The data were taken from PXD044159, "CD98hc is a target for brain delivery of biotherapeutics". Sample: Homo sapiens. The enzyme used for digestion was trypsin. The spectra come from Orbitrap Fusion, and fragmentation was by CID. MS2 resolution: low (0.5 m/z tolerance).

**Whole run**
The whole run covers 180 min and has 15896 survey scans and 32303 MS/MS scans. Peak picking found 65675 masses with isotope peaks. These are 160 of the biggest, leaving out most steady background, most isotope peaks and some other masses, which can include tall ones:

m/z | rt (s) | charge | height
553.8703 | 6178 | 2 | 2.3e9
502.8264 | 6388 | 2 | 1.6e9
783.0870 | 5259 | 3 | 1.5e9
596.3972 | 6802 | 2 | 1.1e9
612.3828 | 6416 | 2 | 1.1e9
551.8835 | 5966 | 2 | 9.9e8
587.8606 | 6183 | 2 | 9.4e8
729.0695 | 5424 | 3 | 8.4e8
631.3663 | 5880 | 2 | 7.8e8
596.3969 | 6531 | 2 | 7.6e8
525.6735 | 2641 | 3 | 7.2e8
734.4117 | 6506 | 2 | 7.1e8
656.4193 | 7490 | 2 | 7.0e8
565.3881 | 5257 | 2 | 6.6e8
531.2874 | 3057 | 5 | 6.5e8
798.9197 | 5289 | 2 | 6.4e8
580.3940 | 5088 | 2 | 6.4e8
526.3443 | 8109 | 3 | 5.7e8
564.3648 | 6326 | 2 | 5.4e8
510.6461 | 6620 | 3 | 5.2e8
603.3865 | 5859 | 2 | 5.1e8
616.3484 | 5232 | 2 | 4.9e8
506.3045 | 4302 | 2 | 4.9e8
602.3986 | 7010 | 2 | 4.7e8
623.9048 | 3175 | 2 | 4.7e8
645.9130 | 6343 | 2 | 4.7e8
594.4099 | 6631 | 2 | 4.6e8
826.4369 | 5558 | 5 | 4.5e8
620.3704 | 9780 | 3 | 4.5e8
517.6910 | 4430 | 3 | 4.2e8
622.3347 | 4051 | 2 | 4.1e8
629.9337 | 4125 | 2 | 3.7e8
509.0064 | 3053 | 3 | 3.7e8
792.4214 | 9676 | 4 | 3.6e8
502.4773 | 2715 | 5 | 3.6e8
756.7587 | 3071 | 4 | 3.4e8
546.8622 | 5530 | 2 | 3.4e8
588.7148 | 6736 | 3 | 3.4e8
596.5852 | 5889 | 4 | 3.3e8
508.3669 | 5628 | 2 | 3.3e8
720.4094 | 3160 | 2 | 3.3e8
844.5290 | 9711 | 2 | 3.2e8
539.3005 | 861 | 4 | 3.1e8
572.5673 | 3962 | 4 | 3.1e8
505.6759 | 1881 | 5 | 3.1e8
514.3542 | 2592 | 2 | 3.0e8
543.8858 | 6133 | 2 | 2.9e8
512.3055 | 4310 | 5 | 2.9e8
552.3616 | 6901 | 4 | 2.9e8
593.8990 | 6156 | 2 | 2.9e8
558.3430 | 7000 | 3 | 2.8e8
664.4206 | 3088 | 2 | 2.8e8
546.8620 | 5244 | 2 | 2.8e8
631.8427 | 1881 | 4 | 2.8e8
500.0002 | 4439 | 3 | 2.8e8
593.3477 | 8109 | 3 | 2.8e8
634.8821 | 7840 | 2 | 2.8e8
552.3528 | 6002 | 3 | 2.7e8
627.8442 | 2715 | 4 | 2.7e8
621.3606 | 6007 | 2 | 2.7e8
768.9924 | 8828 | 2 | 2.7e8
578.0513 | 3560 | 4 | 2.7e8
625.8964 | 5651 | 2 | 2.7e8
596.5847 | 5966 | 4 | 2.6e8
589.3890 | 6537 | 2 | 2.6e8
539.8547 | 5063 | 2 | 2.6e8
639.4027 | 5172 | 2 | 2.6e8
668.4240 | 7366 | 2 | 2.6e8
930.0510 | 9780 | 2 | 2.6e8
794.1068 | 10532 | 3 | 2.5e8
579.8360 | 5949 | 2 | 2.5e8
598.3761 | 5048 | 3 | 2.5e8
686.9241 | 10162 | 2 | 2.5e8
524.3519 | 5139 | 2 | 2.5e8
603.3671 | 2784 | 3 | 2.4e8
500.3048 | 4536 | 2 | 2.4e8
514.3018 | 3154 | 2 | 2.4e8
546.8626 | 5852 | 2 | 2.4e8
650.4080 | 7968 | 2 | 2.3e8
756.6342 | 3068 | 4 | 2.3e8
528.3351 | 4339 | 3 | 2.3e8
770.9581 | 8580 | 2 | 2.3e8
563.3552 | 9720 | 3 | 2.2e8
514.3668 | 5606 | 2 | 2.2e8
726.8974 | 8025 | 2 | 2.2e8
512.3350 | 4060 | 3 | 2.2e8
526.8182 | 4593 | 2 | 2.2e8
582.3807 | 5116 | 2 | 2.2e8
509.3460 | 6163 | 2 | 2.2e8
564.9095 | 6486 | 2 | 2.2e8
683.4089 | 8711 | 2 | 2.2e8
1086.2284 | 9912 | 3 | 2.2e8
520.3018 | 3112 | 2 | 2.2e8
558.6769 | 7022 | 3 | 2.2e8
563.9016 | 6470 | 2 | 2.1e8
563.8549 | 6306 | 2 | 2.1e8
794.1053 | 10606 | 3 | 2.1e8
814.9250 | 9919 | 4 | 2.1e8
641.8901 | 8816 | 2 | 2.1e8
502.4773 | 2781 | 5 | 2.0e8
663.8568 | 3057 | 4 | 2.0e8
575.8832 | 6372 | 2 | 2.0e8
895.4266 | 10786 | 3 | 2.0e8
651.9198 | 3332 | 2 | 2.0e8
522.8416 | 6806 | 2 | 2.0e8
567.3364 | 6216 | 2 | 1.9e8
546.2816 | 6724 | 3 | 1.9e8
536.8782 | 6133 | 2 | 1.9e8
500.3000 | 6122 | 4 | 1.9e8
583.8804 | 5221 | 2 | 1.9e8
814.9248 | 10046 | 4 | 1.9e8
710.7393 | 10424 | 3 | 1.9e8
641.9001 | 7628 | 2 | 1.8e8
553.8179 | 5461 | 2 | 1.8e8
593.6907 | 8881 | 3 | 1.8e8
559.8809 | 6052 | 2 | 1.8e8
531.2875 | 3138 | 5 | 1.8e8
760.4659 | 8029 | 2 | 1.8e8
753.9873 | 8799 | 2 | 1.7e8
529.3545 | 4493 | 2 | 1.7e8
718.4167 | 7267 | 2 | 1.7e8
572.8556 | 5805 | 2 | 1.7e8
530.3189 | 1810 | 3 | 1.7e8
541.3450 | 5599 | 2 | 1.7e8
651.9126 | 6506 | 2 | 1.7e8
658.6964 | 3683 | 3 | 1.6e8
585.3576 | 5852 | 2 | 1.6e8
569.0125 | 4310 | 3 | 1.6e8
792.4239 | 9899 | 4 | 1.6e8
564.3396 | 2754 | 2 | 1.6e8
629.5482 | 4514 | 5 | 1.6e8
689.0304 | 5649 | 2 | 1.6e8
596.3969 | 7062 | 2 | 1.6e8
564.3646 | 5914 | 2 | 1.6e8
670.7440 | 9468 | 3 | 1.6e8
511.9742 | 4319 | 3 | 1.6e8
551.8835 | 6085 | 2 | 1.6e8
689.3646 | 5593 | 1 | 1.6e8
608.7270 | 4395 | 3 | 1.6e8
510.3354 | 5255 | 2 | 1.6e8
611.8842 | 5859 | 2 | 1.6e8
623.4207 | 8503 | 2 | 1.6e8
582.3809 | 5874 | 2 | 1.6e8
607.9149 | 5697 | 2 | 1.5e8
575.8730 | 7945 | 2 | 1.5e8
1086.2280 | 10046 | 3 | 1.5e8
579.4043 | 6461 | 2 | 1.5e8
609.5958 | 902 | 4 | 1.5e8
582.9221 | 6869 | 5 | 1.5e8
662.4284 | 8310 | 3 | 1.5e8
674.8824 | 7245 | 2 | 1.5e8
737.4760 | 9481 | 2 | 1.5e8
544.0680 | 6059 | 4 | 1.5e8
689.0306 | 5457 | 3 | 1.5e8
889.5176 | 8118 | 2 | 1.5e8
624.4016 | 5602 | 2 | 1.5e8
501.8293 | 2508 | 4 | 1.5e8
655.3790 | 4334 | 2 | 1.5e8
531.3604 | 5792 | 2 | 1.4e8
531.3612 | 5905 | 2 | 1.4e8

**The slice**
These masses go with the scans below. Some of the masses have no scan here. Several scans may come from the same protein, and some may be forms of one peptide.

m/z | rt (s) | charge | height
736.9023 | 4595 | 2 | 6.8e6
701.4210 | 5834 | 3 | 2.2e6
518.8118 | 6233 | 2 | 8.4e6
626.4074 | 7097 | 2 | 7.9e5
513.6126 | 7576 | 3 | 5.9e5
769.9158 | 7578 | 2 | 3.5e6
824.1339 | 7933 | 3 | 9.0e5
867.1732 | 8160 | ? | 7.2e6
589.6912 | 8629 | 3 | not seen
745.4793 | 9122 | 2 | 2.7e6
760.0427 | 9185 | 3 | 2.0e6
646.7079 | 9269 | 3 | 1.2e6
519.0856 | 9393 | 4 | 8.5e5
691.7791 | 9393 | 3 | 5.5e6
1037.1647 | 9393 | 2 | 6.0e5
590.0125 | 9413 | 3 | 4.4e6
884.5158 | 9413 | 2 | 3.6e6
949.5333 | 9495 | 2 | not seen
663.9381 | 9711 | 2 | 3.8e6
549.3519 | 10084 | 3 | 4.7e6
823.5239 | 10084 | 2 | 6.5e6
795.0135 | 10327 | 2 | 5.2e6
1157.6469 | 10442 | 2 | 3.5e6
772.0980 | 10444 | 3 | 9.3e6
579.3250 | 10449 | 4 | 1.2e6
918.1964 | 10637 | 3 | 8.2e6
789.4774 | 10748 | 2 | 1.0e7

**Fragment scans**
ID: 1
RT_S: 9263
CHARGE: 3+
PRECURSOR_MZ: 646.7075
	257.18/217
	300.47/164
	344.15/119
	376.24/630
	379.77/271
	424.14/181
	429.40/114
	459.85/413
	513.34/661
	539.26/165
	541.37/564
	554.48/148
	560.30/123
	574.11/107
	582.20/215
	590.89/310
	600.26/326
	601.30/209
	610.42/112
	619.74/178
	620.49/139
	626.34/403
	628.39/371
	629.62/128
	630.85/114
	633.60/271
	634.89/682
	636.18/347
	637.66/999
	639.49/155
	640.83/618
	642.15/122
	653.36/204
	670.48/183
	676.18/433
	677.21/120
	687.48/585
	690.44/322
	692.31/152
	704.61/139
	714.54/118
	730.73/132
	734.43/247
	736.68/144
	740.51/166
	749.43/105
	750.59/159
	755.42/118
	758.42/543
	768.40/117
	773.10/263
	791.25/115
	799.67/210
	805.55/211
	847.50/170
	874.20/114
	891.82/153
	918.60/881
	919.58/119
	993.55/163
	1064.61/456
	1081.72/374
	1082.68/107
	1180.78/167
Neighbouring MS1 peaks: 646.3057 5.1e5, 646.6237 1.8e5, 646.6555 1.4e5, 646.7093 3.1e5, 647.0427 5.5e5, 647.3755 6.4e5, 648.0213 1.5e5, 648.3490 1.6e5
Ranking:
- (tmt)-VIQ(deam)YLAYVASSHK(tmt) (95%)
Source protein: Myosin-9 (MYH9, P35579)
Peak labels: 376.24 y1 | 513.34 y2 | 257.18 y2^2 | 600.26 y3 | 687.48 y4 | 758.42 y5 | 379.77 y5^2 | 429.40 y6^2 | 805.55 y12^2 | 734.43 b4 | 847.50 b5 | 918.60 b6 | 459.85 b6^2 | 1081.72 b7 | 541.37 b7^2 | 1180.78 b8 | 590.89 b8^2 | 626.34 b9^2 | 704.61 b11-H2O^2 | 773.10 b12-H2O^2 | 640.83 p-H2O^3 | 919.58 b6 13C | 1082.68 b7 13C

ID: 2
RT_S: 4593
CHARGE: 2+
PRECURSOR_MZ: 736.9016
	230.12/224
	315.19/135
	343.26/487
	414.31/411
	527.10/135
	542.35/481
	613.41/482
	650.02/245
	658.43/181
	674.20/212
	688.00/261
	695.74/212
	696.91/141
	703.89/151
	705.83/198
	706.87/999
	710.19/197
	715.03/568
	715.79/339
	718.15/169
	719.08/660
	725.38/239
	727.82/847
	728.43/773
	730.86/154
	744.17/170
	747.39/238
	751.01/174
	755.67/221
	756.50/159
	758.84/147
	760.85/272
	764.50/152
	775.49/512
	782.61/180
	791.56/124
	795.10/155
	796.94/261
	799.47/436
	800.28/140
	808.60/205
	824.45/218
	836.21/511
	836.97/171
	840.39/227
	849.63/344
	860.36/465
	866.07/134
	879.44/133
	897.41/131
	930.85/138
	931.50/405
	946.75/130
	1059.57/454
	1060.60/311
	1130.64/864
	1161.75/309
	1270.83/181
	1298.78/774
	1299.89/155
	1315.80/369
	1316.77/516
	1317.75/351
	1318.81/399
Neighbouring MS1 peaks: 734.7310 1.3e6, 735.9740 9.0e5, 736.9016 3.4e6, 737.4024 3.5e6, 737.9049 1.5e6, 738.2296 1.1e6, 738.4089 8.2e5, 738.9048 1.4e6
Ranking:
- (tmt)-LAQAWFNTHR (99%)
Source protein: PAT complex subunit CCDC47 (CCDC47, Q96A33)
Peak labels: 860.36 y6 | 931.50 y7 | 1059.57 y8 | 1130.64 y9 | 343.26 b1 | 414.31 b2 | 542.35 b3 | 613.41 b4 | 799.47 b5 | 1161.75 b8 | 1298.78 b9 | 650.02 b9^2 | 315.19 a1 | 727.82 p-H2O^2 | 800.28 b5 13C | 1299.89 b9 13C

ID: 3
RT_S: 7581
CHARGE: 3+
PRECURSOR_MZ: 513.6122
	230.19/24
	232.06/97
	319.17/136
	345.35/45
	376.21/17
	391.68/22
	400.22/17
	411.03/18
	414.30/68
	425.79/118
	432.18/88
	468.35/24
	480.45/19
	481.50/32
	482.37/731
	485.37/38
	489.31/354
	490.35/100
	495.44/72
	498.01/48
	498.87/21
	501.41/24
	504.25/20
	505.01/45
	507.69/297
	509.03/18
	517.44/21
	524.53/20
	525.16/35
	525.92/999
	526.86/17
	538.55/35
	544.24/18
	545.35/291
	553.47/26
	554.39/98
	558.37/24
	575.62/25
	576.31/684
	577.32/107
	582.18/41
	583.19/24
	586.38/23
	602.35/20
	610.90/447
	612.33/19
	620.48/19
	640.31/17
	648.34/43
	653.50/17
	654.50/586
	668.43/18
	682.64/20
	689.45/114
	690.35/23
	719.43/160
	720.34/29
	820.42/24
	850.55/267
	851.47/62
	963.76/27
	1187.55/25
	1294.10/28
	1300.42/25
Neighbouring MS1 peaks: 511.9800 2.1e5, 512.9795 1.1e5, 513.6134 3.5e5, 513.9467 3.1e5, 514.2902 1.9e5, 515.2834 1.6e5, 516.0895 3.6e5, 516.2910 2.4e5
Ranking:
- (tmt)-LSSMAMISGLSGR (99%)
Source protein: Myosin light chain kinase, smooth muscle (MYLK, Q15746)
Peak labels: 232.06 y2 | 319.17 y3 | 432.18 y4 | 489.31 y5 | 576.31 y6 | 689.45 y7 | 345.35 y7^2 | 820.42 y8 | 648.34 b4 | 719.43 b5 | 850.55 b6 | 425.79 b6^2 | 482.37 b7^2 | 525.92 b8^2 | 554.39 b9^2 | 610.90 b10^2 | 654.50 b11^2 | 414.30 y4-H2O | 558.37 y6-H2O | 545.35 b9-H2O^2 | 507.69 p-H2O^3 | 490.35 y5 13C | 577.32 y6 13C | 690.35 y7 13C | 720.34 b5 13C | 851.47 b6 13C

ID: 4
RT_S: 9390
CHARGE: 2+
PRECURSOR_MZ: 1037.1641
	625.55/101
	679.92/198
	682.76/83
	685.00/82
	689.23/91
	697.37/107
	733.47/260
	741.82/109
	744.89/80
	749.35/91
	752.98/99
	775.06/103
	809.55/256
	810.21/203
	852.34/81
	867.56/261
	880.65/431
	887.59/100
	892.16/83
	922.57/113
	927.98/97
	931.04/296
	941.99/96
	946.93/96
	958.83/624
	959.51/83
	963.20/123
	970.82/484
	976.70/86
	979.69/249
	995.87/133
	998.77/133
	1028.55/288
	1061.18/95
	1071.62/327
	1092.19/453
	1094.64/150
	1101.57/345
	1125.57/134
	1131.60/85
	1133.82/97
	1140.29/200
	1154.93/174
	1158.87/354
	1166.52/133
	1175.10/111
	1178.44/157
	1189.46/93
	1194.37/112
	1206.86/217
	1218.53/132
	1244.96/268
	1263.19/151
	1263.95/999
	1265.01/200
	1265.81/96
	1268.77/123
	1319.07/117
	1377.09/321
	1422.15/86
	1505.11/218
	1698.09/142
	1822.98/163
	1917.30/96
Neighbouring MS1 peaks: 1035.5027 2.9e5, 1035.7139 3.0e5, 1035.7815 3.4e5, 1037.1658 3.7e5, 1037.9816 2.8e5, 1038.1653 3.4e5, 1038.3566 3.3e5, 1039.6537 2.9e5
Ranking:
- VISGVLQLGNIVFK(tmt)K(tmt) (99%)
Source protein: Myosin-9 (MYH9, P35579)
Peak labels: 733.47 y2 | 880.65 y3 | 979.69 y4 | 1206.86 y6 | 1263.95 y7 | 1377.09 y8 | 689.23 y8^2 | 1505.11 y9 | 752.98 y9^2 | 809.55 y10^2 | 887.59 y12^2 | 931.04 y13^2 | 697.37 b7 | 867.56 b9 | 1094.64 b11 | 1698.09 b14 | 1028.55 p-H2O^2 | 1265.01 y7 13C

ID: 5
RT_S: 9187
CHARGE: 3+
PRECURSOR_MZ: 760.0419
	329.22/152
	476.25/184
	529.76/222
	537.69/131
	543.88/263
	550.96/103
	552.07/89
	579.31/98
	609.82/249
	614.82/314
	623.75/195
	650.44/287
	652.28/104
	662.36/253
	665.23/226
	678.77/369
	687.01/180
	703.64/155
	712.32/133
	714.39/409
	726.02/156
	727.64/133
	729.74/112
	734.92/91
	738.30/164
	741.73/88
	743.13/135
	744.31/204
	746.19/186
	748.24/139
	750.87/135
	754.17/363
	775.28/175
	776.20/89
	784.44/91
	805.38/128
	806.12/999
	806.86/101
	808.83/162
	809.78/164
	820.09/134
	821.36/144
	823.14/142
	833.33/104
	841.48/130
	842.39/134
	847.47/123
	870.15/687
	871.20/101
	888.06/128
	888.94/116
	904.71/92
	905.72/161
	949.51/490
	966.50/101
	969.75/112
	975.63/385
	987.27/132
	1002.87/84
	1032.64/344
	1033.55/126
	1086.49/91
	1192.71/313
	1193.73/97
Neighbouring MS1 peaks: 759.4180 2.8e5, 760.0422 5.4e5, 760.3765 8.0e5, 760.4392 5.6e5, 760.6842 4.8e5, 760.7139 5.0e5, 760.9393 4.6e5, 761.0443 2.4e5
Ranking:
- (tmt)-VPTFC(cam)DHC(cam)GSLLWGIMR (99%)
Source protein: Protein kinase C eta type (PRKCH, P24723)
Peak labels: 476.25 y4 | 662.36 y5 | 1032.64 y9 | 1192.71 y10 | 329.22 b1 | 949.51 b6 | 1086.49 b7 | 543.88 b7^2 | 623.75 b8^2 | 652.28 b9^2 | 987.27 b15^2 | 614.82 b8-H2O^2 | 687.01 b10-H2O^2 | 975.63 y8 or y16^2 | 754.17 p-H2O^3 | 1033.55 y9 13C | 1193.73 y10 13C

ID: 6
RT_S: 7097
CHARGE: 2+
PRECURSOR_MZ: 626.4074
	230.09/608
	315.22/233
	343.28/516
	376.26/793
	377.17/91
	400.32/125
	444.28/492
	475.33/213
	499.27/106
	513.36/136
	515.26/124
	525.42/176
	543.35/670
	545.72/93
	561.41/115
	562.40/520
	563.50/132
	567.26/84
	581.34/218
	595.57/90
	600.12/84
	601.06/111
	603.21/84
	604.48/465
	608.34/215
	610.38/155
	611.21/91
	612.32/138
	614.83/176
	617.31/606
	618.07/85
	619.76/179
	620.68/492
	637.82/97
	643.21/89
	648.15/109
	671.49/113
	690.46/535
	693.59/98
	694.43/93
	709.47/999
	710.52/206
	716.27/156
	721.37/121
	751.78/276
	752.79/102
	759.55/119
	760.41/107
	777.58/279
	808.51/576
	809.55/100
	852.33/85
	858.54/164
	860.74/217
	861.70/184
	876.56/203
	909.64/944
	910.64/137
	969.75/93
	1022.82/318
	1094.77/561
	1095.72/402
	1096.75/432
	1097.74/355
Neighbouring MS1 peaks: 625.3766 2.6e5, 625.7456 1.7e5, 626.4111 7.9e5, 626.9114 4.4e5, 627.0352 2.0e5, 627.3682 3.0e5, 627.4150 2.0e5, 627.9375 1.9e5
Ranking:
- (tmt)-LTVFSVK(tmt) (99%)
Source protein: Dystrobrevin beta (DTNB, O60941)
Peak labels: 376.26 y1 | 475.33 y2 | 562.40 y3 | 709.47 y4 | 808.51 y5 | 909.64 y6 | 343.28 b1 | 444.28 b2 | 543.35 b3 | 690.46 b4 | 777.58 b5 | 876.56 b6 | 525.42 b3-H2O | 759.55 b5-H2O | 858.54 b6-H2O | 315.22 a1 | 617.31 p-H2O^2 | 377.17 y1 13C | 563.50 y3 13C | 710.52 y4 13C | 809.55 y5 13C | 910.64 y6 13C

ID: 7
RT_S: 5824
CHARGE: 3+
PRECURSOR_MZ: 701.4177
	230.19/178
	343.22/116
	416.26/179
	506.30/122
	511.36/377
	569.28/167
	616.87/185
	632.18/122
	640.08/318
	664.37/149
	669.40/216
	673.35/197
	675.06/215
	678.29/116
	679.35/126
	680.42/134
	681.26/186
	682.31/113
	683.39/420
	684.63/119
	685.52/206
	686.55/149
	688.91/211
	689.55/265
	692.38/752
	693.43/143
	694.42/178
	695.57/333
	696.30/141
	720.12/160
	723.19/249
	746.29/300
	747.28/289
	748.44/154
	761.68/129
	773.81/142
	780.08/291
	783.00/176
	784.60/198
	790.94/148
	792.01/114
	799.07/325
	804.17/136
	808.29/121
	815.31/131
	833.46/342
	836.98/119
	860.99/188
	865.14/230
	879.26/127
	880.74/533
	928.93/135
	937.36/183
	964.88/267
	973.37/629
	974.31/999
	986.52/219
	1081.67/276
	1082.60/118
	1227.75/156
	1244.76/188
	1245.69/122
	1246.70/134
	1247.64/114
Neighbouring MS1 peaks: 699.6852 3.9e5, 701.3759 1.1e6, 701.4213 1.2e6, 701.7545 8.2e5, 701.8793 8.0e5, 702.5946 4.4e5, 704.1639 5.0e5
Ranking:
- (tmt)-LYTGK(tmt)PNLVNGLQAR (98%)
Source protein: Ergosterol biosynthetic protein 28 homolog (ERG28, Q9UKR5)
Peak labels: 1081.67 y10 | 720.12 y11^2 | 799.07 y13^2 | 880.74 y14^2 | 343.22 b1 | 506.30 b2 | 664.37 b4 | 511.36 b5^2 | 616.87 b7^2 | 673.35 b8^2 | 723.19 b9^2 | 780.08 b10^2 | 865.14 b12^2 | 928.93 b13^2 | 964.88 b14^2 | 695.57 p-H2O^3 | 1082.60 y10 13C

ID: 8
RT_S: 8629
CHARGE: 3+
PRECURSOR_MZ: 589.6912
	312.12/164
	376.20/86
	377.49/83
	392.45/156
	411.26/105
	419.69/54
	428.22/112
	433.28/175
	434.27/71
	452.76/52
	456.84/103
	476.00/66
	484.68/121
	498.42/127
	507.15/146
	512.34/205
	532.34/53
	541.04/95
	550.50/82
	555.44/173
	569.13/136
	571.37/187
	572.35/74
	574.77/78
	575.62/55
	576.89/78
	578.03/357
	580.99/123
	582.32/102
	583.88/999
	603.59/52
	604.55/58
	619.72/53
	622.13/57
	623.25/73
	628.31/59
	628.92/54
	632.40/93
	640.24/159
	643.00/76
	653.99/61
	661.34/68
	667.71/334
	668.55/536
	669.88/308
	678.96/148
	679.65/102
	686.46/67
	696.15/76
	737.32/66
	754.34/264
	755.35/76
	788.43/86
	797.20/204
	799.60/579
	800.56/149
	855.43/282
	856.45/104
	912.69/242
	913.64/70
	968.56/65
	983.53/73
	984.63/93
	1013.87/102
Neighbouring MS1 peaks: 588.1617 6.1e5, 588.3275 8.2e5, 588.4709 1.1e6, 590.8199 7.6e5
Ranking:
- (tmt)-VIILMLTNQTVHR (99%)
Source protein: Nuclear pore complex protein Nup160 (NUP160, Q12769)
Peak labels: 312.12 y2 | 411.26 y3 | 512.34 y4 | 640.24 y5 | 754.34 y6 | 855.43 y7 | 428.22 y7^2 | 968.56 y8 | 484.68 y8^2 | 550.50 y9^2 | 555.44 b3 | 668.55 b4 | 799.60 b5 | 912.69 b6 | 456.84 b6^2 | 678.96 b10^2 | 797.20 b12^2 | 498.42 b7-H2O^2 | 669.88 b10-H2O^2 | 583.88 p-H2O^3 | 755.35 y6 13C | 800.56 b5 13C | 856.45 y7 13C | 913.64 b6 13C

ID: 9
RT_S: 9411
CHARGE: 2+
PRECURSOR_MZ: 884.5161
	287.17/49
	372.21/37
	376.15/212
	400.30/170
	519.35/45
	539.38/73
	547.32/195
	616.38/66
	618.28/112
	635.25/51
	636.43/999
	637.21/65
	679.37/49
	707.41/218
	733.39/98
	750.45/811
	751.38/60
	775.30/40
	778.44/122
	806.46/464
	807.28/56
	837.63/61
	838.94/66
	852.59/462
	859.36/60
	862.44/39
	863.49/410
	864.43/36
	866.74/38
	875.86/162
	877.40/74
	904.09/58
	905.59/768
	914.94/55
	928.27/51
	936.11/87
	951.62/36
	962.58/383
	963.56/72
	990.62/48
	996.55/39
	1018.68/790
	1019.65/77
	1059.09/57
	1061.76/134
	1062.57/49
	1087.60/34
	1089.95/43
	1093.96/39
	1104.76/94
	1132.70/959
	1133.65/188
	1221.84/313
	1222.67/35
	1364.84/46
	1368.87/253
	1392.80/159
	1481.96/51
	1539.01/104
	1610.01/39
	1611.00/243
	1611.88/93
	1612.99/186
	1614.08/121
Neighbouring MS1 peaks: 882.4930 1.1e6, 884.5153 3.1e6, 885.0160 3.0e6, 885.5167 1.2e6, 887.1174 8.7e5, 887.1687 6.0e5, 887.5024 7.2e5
Ranking:
- (tmt)-GLFC(cam)VVINPYK(tmt) (99%)
Source protein: Myosin-9 (MYH9, P35579) (or a close relative)
Peak labels: 376.15 y1 | 539.38 y2 | 636.43 y3 | 750.45 y4 | 863.49 y5 | 962.58 y6 | 1061.76 y7 | 1221.84 y8 | 1368.87 y9 | 1481.96 y10 | 287.17 b1 | 400.30 b2 | 547.32 b3 | 707.41 b4 | 806.46 b5 | 905.59 b6 | 1018.68 b7 | 1132.70 b8 | 1392.80 b10 | 618.28 y3-H2O | 733.39 y4-NH3 | 372.21 a2 | 519.35 a3 | 679.37 a4 | 778.44 a5 | 990.62 a7 | 1104.76 a8 | 1364.84 a10 | 875.86 p-H2O^2 | 751.38 y4 13C | 807.28 b5 13C | 864.43 y5 13C | 963.56 y6 13C | 1019.65 b7 13C | 1062.57 y7 13C | 1133.65 b8 13C | 1222.67 y8 13C

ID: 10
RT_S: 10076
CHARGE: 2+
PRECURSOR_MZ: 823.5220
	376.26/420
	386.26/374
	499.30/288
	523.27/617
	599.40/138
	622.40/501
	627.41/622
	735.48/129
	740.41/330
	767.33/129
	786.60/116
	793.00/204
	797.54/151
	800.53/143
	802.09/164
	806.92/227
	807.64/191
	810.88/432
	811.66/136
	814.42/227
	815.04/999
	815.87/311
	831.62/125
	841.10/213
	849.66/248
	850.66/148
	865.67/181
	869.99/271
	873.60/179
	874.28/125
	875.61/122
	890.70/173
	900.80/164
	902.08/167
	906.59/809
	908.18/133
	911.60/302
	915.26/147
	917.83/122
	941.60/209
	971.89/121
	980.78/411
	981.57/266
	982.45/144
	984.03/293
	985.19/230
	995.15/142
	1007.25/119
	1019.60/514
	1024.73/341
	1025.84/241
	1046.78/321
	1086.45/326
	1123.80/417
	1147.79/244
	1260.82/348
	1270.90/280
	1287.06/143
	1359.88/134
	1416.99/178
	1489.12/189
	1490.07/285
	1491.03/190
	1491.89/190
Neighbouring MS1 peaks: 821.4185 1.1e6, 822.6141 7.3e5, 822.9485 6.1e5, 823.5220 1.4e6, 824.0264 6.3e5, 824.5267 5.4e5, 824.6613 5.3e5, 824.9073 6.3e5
Ranking:
- (tmt)-GVLQLGNIVFK(tmt) (99%)
Source protein: Myosin-9 (MYH9, P35579)
Peak labels: 376.26 y1 | 523.27 y2 | 622.40 y3 | 735.48 y4 | 849.66 y5 | 906.59 y6 | 1019.60 y7 | 1147.79 y8 | 1260.82 y9 | 1359.88 y10 | 386.26 b2 | 499.30 b3 | 627.41 b4 | 740.41 b5 | 797.54 b6 | 911.60 b7 | 1024.73 b8 | 1123.80 b9 | 1270.90 b10 | 599.40 a4 | 814.42 p-H2O^2 | 850.66 y5 13C | 1025.84 b8 13C

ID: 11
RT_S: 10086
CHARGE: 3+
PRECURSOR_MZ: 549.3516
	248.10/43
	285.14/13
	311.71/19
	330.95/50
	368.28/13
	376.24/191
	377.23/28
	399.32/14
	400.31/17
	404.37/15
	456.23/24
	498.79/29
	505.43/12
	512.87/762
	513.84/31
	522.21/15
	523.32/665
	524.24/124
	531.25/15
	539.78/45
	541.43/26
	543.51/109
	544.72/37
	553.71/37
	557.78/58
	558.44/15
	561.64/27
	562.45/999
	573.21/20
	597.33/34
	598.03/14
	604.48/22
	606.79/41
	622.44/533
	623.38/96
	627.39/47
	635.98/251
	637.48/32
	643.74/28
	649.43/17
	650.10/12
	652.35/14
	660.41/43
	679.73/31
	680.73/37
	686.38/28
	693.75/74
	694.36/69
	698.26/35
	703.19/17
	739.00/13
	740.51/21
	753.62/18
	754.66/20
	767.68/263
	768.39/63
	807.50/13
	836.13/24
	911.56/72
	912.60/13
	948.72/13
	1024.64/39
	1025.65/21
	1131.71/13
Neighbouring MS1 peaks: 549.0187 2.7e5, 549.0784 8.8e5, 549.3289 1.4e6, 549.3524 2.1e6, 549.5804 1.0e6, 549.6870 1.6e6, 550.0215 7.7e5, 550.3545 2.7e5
Same neutral mass as scan 10, at another charge and at about the same time. The peaks in common include that scan's b4, b5, b7, b8, y1, y2 and y3.
Ranking:
- (tmt)-GVLQLGNIVFK(tmt) (99%)
Source protein: Myosin-9 (MYH9, P35579)
Peak labels: 376.24 y1 | 523.32 y2 | 622.44 y3 | 627.39 b4 | 740.51 b5 | 911.56 b7 | 456.23 b7^2 | 1024.64 b8 | 512.87 b8^2 | 562.45 b9^2 | 635.98 b10^2 | 604.48 y3-H2O | 543.51 p-H2O^3 | 377.23 y1 13C | 524.24 y2 13C | 623.38 y3 13C | 912.60 b7 13C | 1025.65 b8 13C

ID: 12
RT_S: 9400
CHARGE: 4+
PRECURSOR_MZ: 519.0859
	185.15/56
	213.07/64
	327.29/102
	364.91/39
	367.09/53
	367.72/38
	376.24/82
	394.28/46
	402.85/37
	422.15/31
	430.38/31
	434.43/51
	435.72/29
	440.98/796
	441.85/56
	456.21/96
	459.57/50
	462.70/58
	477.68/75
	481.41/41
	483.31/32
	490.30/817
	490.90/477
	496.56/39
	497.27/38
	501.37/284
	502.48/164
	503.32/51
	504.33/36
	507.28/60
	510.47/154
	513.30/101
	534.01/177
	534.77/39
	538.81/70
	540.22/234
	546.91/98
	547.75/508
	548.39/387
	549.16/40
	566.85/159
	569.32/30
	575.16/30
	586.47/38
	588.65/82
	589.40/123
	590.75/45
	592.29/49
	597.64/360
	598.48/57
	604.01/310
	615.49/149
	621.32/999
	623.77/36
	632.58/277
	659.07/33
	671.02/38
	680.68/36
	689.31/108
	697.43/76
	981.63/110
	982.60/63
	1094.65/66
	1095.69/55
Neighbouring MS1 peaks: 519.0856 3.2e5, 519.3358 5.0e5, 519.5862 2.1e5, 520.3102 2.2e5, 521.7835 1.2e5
Same neutral mass as scan 4, at another charge and at about the same time. Shared peaks include that scan's b7, b11 and y8^2.
Ranking:
- VISGVLQLGNIVFK(tmt)K(tmt) (99%)
Source protein: Myosin-9 (MYH9, P35579)
Peak labels: 376.24 y1 | 440.98 y3^2 | 490.30 y4^2 | 546.91 y5^2 | 604.01 y6^2 | 632.58 y7^2 | 689.31 y8^2 | 540.22 y10^3 | 621.32 y13^3 | 213.07 b2 | 456.21 b5 | 569.32 b6 | 697.43 b7 | 434.43 b9^2 | 981.63 b10 | 1094.65 b11 | 547.75 b11^2 | 597.64 b12^2 | 671.02 b13^2 | 588.65 b12-H2O^2 | 185.15 a2 | 982.60 b10 13C | 1095.69 b11 13C

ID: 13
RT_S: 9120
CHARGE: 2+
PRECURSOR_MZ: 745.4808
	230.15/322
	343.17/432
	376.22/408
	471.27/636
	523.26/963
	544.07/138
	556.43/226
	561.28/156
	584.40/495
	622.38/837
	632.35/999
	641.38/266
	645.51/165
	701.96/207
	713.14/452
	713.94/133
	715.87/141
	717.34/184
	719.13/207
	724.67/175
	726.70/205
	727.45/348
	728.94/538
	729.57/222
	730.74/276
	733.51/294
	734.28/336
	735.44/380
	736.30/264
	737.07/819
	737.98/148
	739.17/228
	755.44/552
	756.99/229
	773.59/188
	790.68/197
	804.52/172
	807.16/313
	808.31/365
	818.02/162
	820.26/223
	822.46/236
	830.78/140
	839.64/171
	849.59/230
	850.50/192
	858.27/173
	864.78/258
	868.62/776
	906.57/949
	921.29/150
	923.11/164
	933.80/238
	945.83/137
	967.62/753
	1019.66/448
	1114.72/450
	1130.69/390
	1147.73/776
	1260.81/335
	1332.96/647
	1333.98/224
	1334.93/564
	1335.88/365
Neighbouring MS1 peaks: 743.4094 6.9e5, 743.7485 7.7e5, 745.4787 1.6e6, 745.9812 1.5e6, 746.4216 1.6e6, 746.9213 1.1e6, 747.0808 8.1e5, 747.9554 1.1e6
Compared with scan 10, this peptide measures about 156.08 Da lighter. The peaks in common include that scan's y1, y2, y3, y4, y5, y6, y7 and y8. Moved by the same mass: that scan's b3 to 343.17 (b1 here), b4 to 471.27 (b2 here), b5 to 584.40 (b3 here), b6 to 641.38 (b4 here), b7 to 755.44 (b5 here).
Ranking:
- (tmt)-LQLGNIVFK(tmt) (99%)
Source protein: Myosin-9 (MYH9, P35579) (or a close relative)
Peak labels: 376.22 y1 | 523.26 y2 | 622.38 y3 | 735.44 y4 | 849.59 y5 | 906.57 y6 | 1019.66 y7 | 1147.73 y8 | 343.17 b1 | 471.27 b2 | 584.40 b3 | 641.38 b4 | 755.44 b5 | 868.62 b6 | 967.62 b7 | 1114.72 b8 | 556.43 a3

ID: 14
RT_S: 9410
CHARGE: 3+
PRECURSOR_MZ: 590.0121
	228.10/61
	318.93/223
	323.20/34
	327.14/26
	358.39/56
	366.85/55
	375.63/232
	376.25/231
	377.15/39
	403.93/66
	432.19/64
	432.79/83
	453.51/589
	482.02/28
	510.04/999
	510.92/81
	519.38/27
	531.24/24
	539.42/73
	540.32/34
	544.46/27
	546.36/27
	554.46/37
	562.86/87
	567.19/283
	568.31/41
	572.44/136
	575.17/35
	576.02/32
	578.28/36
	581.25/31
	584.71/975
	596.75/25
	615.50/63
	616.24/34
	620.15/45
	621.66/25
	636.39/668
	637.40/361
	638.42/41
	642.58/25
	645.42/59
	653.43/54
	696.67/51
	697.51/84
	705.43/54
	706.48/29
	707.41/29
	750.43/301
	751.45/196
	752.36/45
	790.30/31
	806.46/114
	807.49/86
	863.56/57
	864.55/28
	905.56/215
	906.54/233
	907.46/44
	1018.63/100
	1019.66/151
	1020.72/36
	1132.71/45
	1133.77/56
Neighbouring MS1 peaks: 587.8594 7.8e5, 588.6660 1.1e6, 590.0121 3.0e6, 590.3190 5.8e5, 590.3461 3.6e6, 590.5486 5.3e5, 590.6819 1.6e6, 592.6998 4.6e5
The same neutral mass as scan 9, at another charge and at about the same time. Recurring here: that scan's b6, b7, b8, y1, y2, y3, y4 and y5.
Ranking:
- (tmt)-GLFC(cam)VVINPYK(tmt) (99%)
Source protein: Myosin-9 (MYH9, P35579) (or a close relative)
Peak labels: 376.25 y1 | 539.42 y2 | 636.39 y3 | 318.93 y3^2 | 750.43 y4 | 375.63 y4^2 | 863.56 y5 | 432.19 y5^2 | 482.02 y6^2 | 806.46 b5 | 403.93 b5^2 | 905.56 b6 | 453.51 b6^2 | 1018.63 b7 | 510.04 b7^2 | 1132.71 b8 | 567.19 b8^2 | 615.50 b9^2 | 519.38 a3 | 377.15 y1 13C | 540.32 y2 13C | 637.40 y3 13C | 864.55 y5 13C

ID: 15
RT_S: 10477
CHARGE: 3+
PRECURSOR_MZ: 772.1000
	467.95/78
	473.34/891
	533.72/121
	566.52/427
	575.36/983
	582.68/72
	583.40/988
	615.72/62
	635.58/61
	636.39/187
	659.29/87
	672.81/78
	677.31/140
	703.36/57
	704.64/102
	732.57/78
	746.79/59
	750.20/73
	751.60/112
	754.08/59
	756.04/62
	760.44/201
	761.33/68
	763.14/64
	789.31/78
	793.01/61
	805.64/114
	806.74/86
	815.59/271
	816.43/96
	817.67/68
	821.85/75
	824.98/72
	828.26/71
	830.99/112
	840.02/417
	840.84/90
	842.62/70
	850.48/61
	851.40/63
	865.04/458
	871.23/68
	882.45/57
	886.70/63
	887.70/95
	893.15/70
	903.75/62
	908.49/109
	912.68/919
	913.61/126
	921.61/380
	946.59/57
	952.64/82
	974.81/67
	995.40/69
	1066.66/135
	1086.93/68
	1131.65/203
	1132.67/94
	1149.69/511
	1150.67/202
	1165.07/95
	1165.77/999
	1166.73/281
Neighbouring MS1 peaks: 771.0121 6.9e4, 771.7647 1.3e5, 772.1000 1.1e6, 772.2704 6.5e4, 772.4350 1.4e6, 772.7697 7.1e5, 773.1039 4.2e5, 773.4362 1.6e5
Ranking:
- (tmt)-TLLFTFNVPGSGNTYPK(tmt) (99%)
Source protein: PAT complex subunit CCDC47 (CCDC47, Q96A33)
Peak labels: 473.34 y2 | 636.39 y3 | 908.49 y6 | 1149.69 y9 | 575.36 y9^2 | 805.64 b5 | 952.64 b6 | 1066.66 b7 | 1165.77 b8 | 583.40 b8^2 | 732.57 b12^2 | 840.02 b14^2 | 921.61 b15^2 | 1131.65 y9-H2O | 566.52 y9-H2O^2 | 830.99 b14-H2O^2 | 912.68 b15-H2O^2 | 1132.67 y9-H2O 13C | 1150.67 y9 13C | 1166.73 b8 13C

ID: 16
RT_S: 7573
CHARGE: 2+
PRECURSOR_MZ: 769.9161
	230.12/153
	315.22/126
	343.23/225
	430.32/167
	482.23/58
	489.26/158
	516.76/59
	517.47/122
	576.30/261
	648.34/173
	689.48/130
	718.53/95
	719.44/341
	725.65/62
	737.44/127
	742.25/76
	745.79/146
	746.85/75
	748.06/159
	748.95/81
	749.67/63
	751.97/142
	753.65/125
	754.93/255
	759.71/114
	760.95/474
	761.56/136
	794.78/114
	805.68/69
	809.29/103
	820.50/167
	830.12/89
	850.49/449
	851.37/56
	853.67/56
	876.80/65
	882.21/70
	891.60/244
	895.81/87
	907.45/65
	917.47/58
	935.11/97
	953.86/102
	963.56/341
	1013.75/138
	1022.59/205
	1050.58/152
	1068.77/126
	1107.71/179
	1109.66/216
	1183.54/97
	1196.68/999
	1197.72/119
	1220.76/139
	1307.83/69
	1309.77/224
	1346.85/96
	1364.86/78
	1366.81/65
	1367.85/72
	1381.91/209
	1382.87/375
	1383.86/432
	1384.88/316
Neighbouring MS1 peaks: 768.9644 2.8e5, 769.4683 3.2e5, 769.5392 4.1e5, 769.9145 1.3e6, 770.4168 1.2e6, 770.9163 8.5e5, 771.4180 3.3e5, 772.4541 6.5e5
The same neutral mass as scan 3, in a different charge state and at about the same time. The peaks in common include scan 3's b4, b5, b6, y5, y6, y7 and y8.
Ranking:
- (tmt)-LSSMAMISGLSGR (99%)
Source protein: Myosin light chain kinase, smooth muscle (MYLK, Q15746)
Peak labels: 489.26 y5 | 576.30 y6 | 689.48 y7 | 820.50 y8 | 891.60 y9 | 1022.59 y10 | 1109.66 y11 | 1196.68 y12 | 343.23 b1 | 430.32 b2 | 517.47 b3 | 648.34 b4 | 719.44 b5 | 850.49 b6 | 963.56 b7 | 1050.58 b8 | 1107.71 b9 | 1220.76 b10 | 1307.83 b11 | 1364.86 b12 | 1346.85 b12-H2O | 315.22 a1 | 760.95 p-H2O^2 | 851.37 b6 13C | 1197.72 y12 13C

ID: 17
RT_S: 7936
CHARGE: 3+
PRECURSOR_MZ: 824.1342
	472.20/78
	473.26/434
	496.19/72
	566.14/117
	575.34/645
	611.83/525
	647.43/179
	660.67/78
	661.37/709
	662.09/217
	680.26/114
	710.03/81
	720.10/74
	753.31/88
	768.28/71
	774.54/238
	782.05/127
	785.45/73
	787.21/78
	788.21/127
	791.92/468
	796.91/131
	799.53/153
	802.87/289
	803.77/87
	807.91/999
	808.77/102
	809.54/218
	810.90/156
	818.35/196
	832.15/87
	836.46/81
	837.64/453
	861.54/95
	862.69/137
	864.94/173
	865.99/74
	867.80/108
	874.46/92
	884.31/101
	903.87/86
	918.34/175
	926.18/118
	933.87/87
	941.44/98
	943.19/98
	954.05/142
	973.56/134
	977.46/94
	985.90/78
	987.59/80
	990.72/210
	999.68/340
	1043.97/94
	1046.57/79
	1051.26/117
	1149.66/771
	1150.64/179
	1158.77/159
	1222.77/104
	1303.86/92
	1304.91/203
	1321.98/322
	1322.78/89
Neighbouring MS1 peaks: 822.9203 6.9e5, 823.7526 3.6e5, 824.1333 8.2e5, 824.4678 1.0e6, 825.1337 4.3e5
Against scan 15, the neutral mass is about 156.10 Da heavier. Recurring here: that scan's y2, y9 and y9^2. Shifted by that mass, divided by the ion's charge: that scan's b7 to 1222.77 (b8 here), b8 to 1321.98 (b9 here), b8^2 to 661.37 (b9^2 here), b12^2 to 810.90 (b13^2 here), b14^2 to 918.34 (b15^2 here).
Ranking:
- (tmt)-RTLLFTFNVPGSGNTYPK(tmt) (90%)
Source protein: PAT complex subunit CCDC47 (CCDC47, Q96A33)
Peak labels: 473.26 y2 | 1149.66 y9 | 575.34 y9^2 | 1222.77 b8 | 611.83 b8^2 | 1321.98 b9 | 661.37 b9^2 | 710.03 b10^2 | 782.05 b12^2 | 810.90 b13^2 | 867.80 b14^2 | 918.34 b15^2 | 999.68 b16^2 | 1303.86 b9-H2O | 990.72 b16-H2O^2 | 818.35 p-H2O^3 | 1150.64 y9 13C | 1322.78 b9 13C

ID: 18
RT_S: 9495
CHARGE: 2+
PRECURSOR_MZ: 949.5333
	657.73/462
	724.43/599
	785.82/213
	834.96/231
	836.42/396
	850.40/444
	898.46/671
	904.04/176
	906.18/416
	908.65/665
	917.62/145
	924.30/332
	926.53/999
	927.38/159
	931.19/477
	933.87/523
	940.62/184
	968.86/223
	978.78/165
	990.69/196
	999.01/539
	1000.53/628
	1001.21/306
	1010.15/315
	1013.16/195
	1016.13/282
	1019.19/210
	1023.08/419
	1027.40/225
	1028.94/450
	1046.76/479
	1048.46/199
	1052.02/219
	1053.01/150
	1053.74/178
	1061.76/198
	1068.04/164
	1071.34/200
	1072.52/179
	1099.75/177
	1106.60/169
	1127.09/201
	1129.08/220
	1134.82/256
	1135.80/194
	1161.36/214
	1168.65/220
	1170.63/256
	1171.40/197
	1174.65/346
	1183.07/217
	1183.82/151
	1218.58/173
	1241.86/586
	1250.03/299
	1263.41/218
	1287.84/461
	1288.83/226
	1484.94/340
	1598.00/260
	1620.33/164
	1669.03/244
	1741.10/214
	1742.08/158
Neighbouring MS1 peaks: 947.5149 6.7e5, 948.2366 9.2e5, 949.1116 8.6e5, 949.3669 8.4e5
Ranking:
- (tmt)-ALGWAAVYLSTC(cam)K(tmt) (99%)
Source protein: Tapasin (TAPBP, O15533)
Peak labels: 724.43 y4 | 1000.53 y6 | 1099.75 y7 | 1170.63 y8 | 1241.86 y9 | 1484.94 y11 | 1598.00 y12 | 898.46 b7 | 1061.76 b8 | 1174.65 b9 | 940.62 p-H2O^2

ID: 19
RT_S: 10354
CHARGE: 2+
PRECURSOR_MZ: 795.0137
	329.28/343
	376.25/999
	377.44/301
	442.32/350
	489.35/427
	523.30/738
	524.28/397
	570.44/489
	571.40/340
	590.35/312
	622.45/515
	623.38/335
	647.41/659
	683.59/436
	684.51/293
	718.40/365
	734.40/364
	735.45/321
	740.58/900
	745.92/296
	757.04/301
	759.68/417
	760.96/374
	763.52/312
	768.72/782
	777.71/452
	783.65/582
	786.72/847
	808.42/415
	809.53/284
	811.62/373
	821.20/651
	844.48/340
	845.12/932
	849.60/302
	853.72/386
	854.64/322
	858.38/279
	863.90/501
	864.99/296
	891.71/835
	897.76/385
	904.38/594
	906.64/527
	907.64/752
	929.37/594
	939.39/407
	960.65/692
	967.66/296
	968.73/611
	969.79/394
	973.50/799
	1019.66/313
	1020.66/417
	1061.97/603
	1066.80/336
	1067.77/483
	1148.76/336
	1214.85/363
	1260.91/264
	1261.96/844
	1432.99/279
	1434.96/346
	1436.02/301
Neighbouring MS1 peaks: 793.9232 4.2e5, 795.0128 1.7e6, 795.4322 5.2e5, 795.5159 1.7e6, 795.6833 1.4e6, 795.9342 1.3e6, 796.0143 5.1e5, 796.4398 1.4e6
Relative to scan 10, the neutral mass is about 57.02 Da lighter. Recurring here: scan 10's y1, y2, y3, y5, y6, y7 and y9. Shifted by that mass: that scan's b2 to 329.28 (b1 here), b3 to 442.32 (b2 here), b4 to 570.44 (b3 here), b5 to 683.59 (b4 here), b6 to 740.58 (b5 here).
Ranking:
- (tmt)-VLQLGNIVFK(tmt) (99%)
Source protein: Myosin-9 (MYH9, P35579) (or a close relative)
Peak labels: 376.25 y1 | 523.30 y2 | 622.45 y3 | 849.60 y5 | 906.64 y6 | 1019.66 y7 | 1260.91 y9 | 329.28 b1 | 442.32 b2 | 570.44 b3 | 683.59 b4 | 740.58 b5 | 967.66 b7 | 1066.80 b8 | 377.44 y1 13C

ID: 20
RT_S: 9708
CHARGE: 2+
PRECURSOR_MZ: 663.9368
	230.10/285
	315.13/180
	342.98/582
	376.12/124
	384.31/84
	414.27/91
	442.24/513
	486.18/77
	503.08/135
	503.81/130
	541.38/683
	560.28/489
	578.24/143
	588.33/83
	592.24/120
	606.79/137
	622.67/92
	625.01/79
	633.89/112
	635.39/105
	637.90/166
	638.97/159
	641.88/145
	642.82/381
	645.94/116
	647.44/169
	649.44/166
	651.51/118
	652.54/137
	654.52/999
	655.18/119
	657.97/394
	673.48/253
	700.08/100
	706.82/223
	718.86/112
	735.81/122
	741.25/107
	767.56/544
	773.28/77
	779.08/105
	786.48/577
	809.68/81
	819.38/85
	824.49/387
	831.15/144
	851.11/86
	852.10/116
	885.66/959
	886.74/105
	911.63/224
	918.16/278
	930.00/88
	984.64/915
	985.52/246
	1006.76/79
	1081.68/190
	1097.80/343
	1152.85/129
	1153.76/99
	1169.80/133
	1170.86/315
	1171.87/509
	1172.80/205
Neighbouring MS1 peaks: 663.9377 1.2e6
Ranking:
- (tmt)-LVVLIGSLGAR (99%)
Source protein: MAGUK p55 subfamily member 3 (MPP3, Q13368)
Peak labels: 560.28 y6 | 673.48 y7 | 786.48 y8 | 885.66 y9 | 984.64 y10 | 442.24 b2 | 541.38 b3 | 654.52 b4 | 767.56 b5 | 824.49 b6 | 911.63 b7 | 1081.68 b9 | 1152.85 b10 | 486.18 y5-NH3 | 1006.76 b8-H2O | 414.27 a2 | 655.18 p-H2O^2 | 886.74 y9 13C | 985.52 y10 13C | 1153.76 b10 13C

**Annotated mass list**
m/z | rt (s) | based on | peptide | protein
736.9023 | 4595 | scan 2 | (tmt)-LAQAWFNTHR | CCDC47
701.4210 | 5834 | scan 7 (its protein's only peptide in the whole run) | (tmt)-LYTGK(tmt)PNLVNGLQAR | ERG28 (rests on one peptide)
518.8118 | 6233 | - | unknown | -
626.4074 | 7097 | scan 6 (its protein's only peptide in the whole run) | (tmt)-LTVFSVK(tmt) | DTNB (rests on one peptide)
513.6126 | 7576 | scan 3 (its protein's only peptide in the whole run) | (tmt)-LSSMAMISGLSGR | MYLK (rests on one peptide)
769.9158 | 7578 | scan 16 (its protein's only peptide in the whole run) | (tmt)-LSSMAMISGLSGR | MYLK (rests on one peptide)
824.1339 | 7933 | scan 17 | (tmt)-RTLLFTFNVPGSGNTYPK(tmt) | CCDC47
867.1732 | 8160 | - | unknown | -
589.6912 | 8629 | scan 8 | (tmt)-VIILMLTNQTVHR | NUP160
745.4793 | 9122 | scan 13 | (tmt)-LQLGNIVFK(tmt) | MYH9 (or a close relative)
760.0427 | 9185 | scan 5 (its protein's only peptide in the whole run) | (tmt)-VPTFC(cam)DHC(cam)GSLLWGIMR | PRKCH (rests on one peptide)
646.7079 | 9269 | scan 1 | (tmt)-VIQ(deam)YLAYVASSHK(tmt) | MYH9
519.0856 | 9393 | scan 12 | VISGVLQLGNIVFK(tmt)K(tmt) | MYH9
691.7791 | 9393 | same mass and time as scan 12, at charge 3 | VISGVLQLGNIVFK(tmt)K(tmt) | MYH9
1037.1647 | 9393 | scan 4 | VISGVLQLGNIVFK(tmt)K(tmt) | MYH9
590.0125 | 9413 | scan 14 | (tmt)-GLFC(cam)VVINPYK(tmt) | MYH9 (or a close relative)
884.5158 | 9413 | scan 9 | (tmt)-GLFC(cam)VVINPYK(tmt) | MYH9 (or a close relative)
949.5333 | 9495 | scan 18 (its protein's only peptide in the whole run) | (tmt)-ALGWAAVYLSTC(cam)K(tmt) | TAPBP (rests on one peptide)
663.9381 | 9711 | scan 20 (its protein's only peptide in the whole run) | (tmt)-LVVLIGSLGAR | MPP3 (rests on one peptide)
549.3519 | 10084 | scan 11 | (tmt)-GVLQLGNIVFK(tmt) | MYH9
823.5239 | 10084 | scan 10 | (tmt)-GVLQLGNIVFK(tmt) | MYH9
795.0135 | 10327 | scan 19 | (tmt)-VLQLGNIVFK(tmt) | MYH9 (or a close relative)
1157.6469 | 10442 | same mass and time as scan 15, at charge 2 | (tmt)-TLLFTFNVPGSGNTYPK(tmt) | CCDC47
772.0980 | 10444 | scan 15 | (tmt)-TLLFTFNVPGSGNTYPK(tmt) | CCDC47
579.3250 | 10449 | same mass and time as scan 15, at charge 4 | (tmt)-TLLFTFNVPGSGNTYPK(tmt) | CCDC47
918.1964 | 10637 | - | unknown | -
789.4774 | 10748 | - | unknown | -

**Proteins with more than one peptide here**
- Scans 1, 4, 9, 10, 11, 12, 13, 14 and 19: 6 peptides of Myosin-9 (MYH9, P35579). These scans cover residues 115-125, 187-199 and 342-356 of its 1960 residues. 3 of the peptides could also come from a close relative.
- Scans 2, 15 and 17: 3 peptides of PAT complex subunit CCDC47 (CCDC47, Q96A33). These scans cover residues 163-172 and 357-374 of its 483 residues.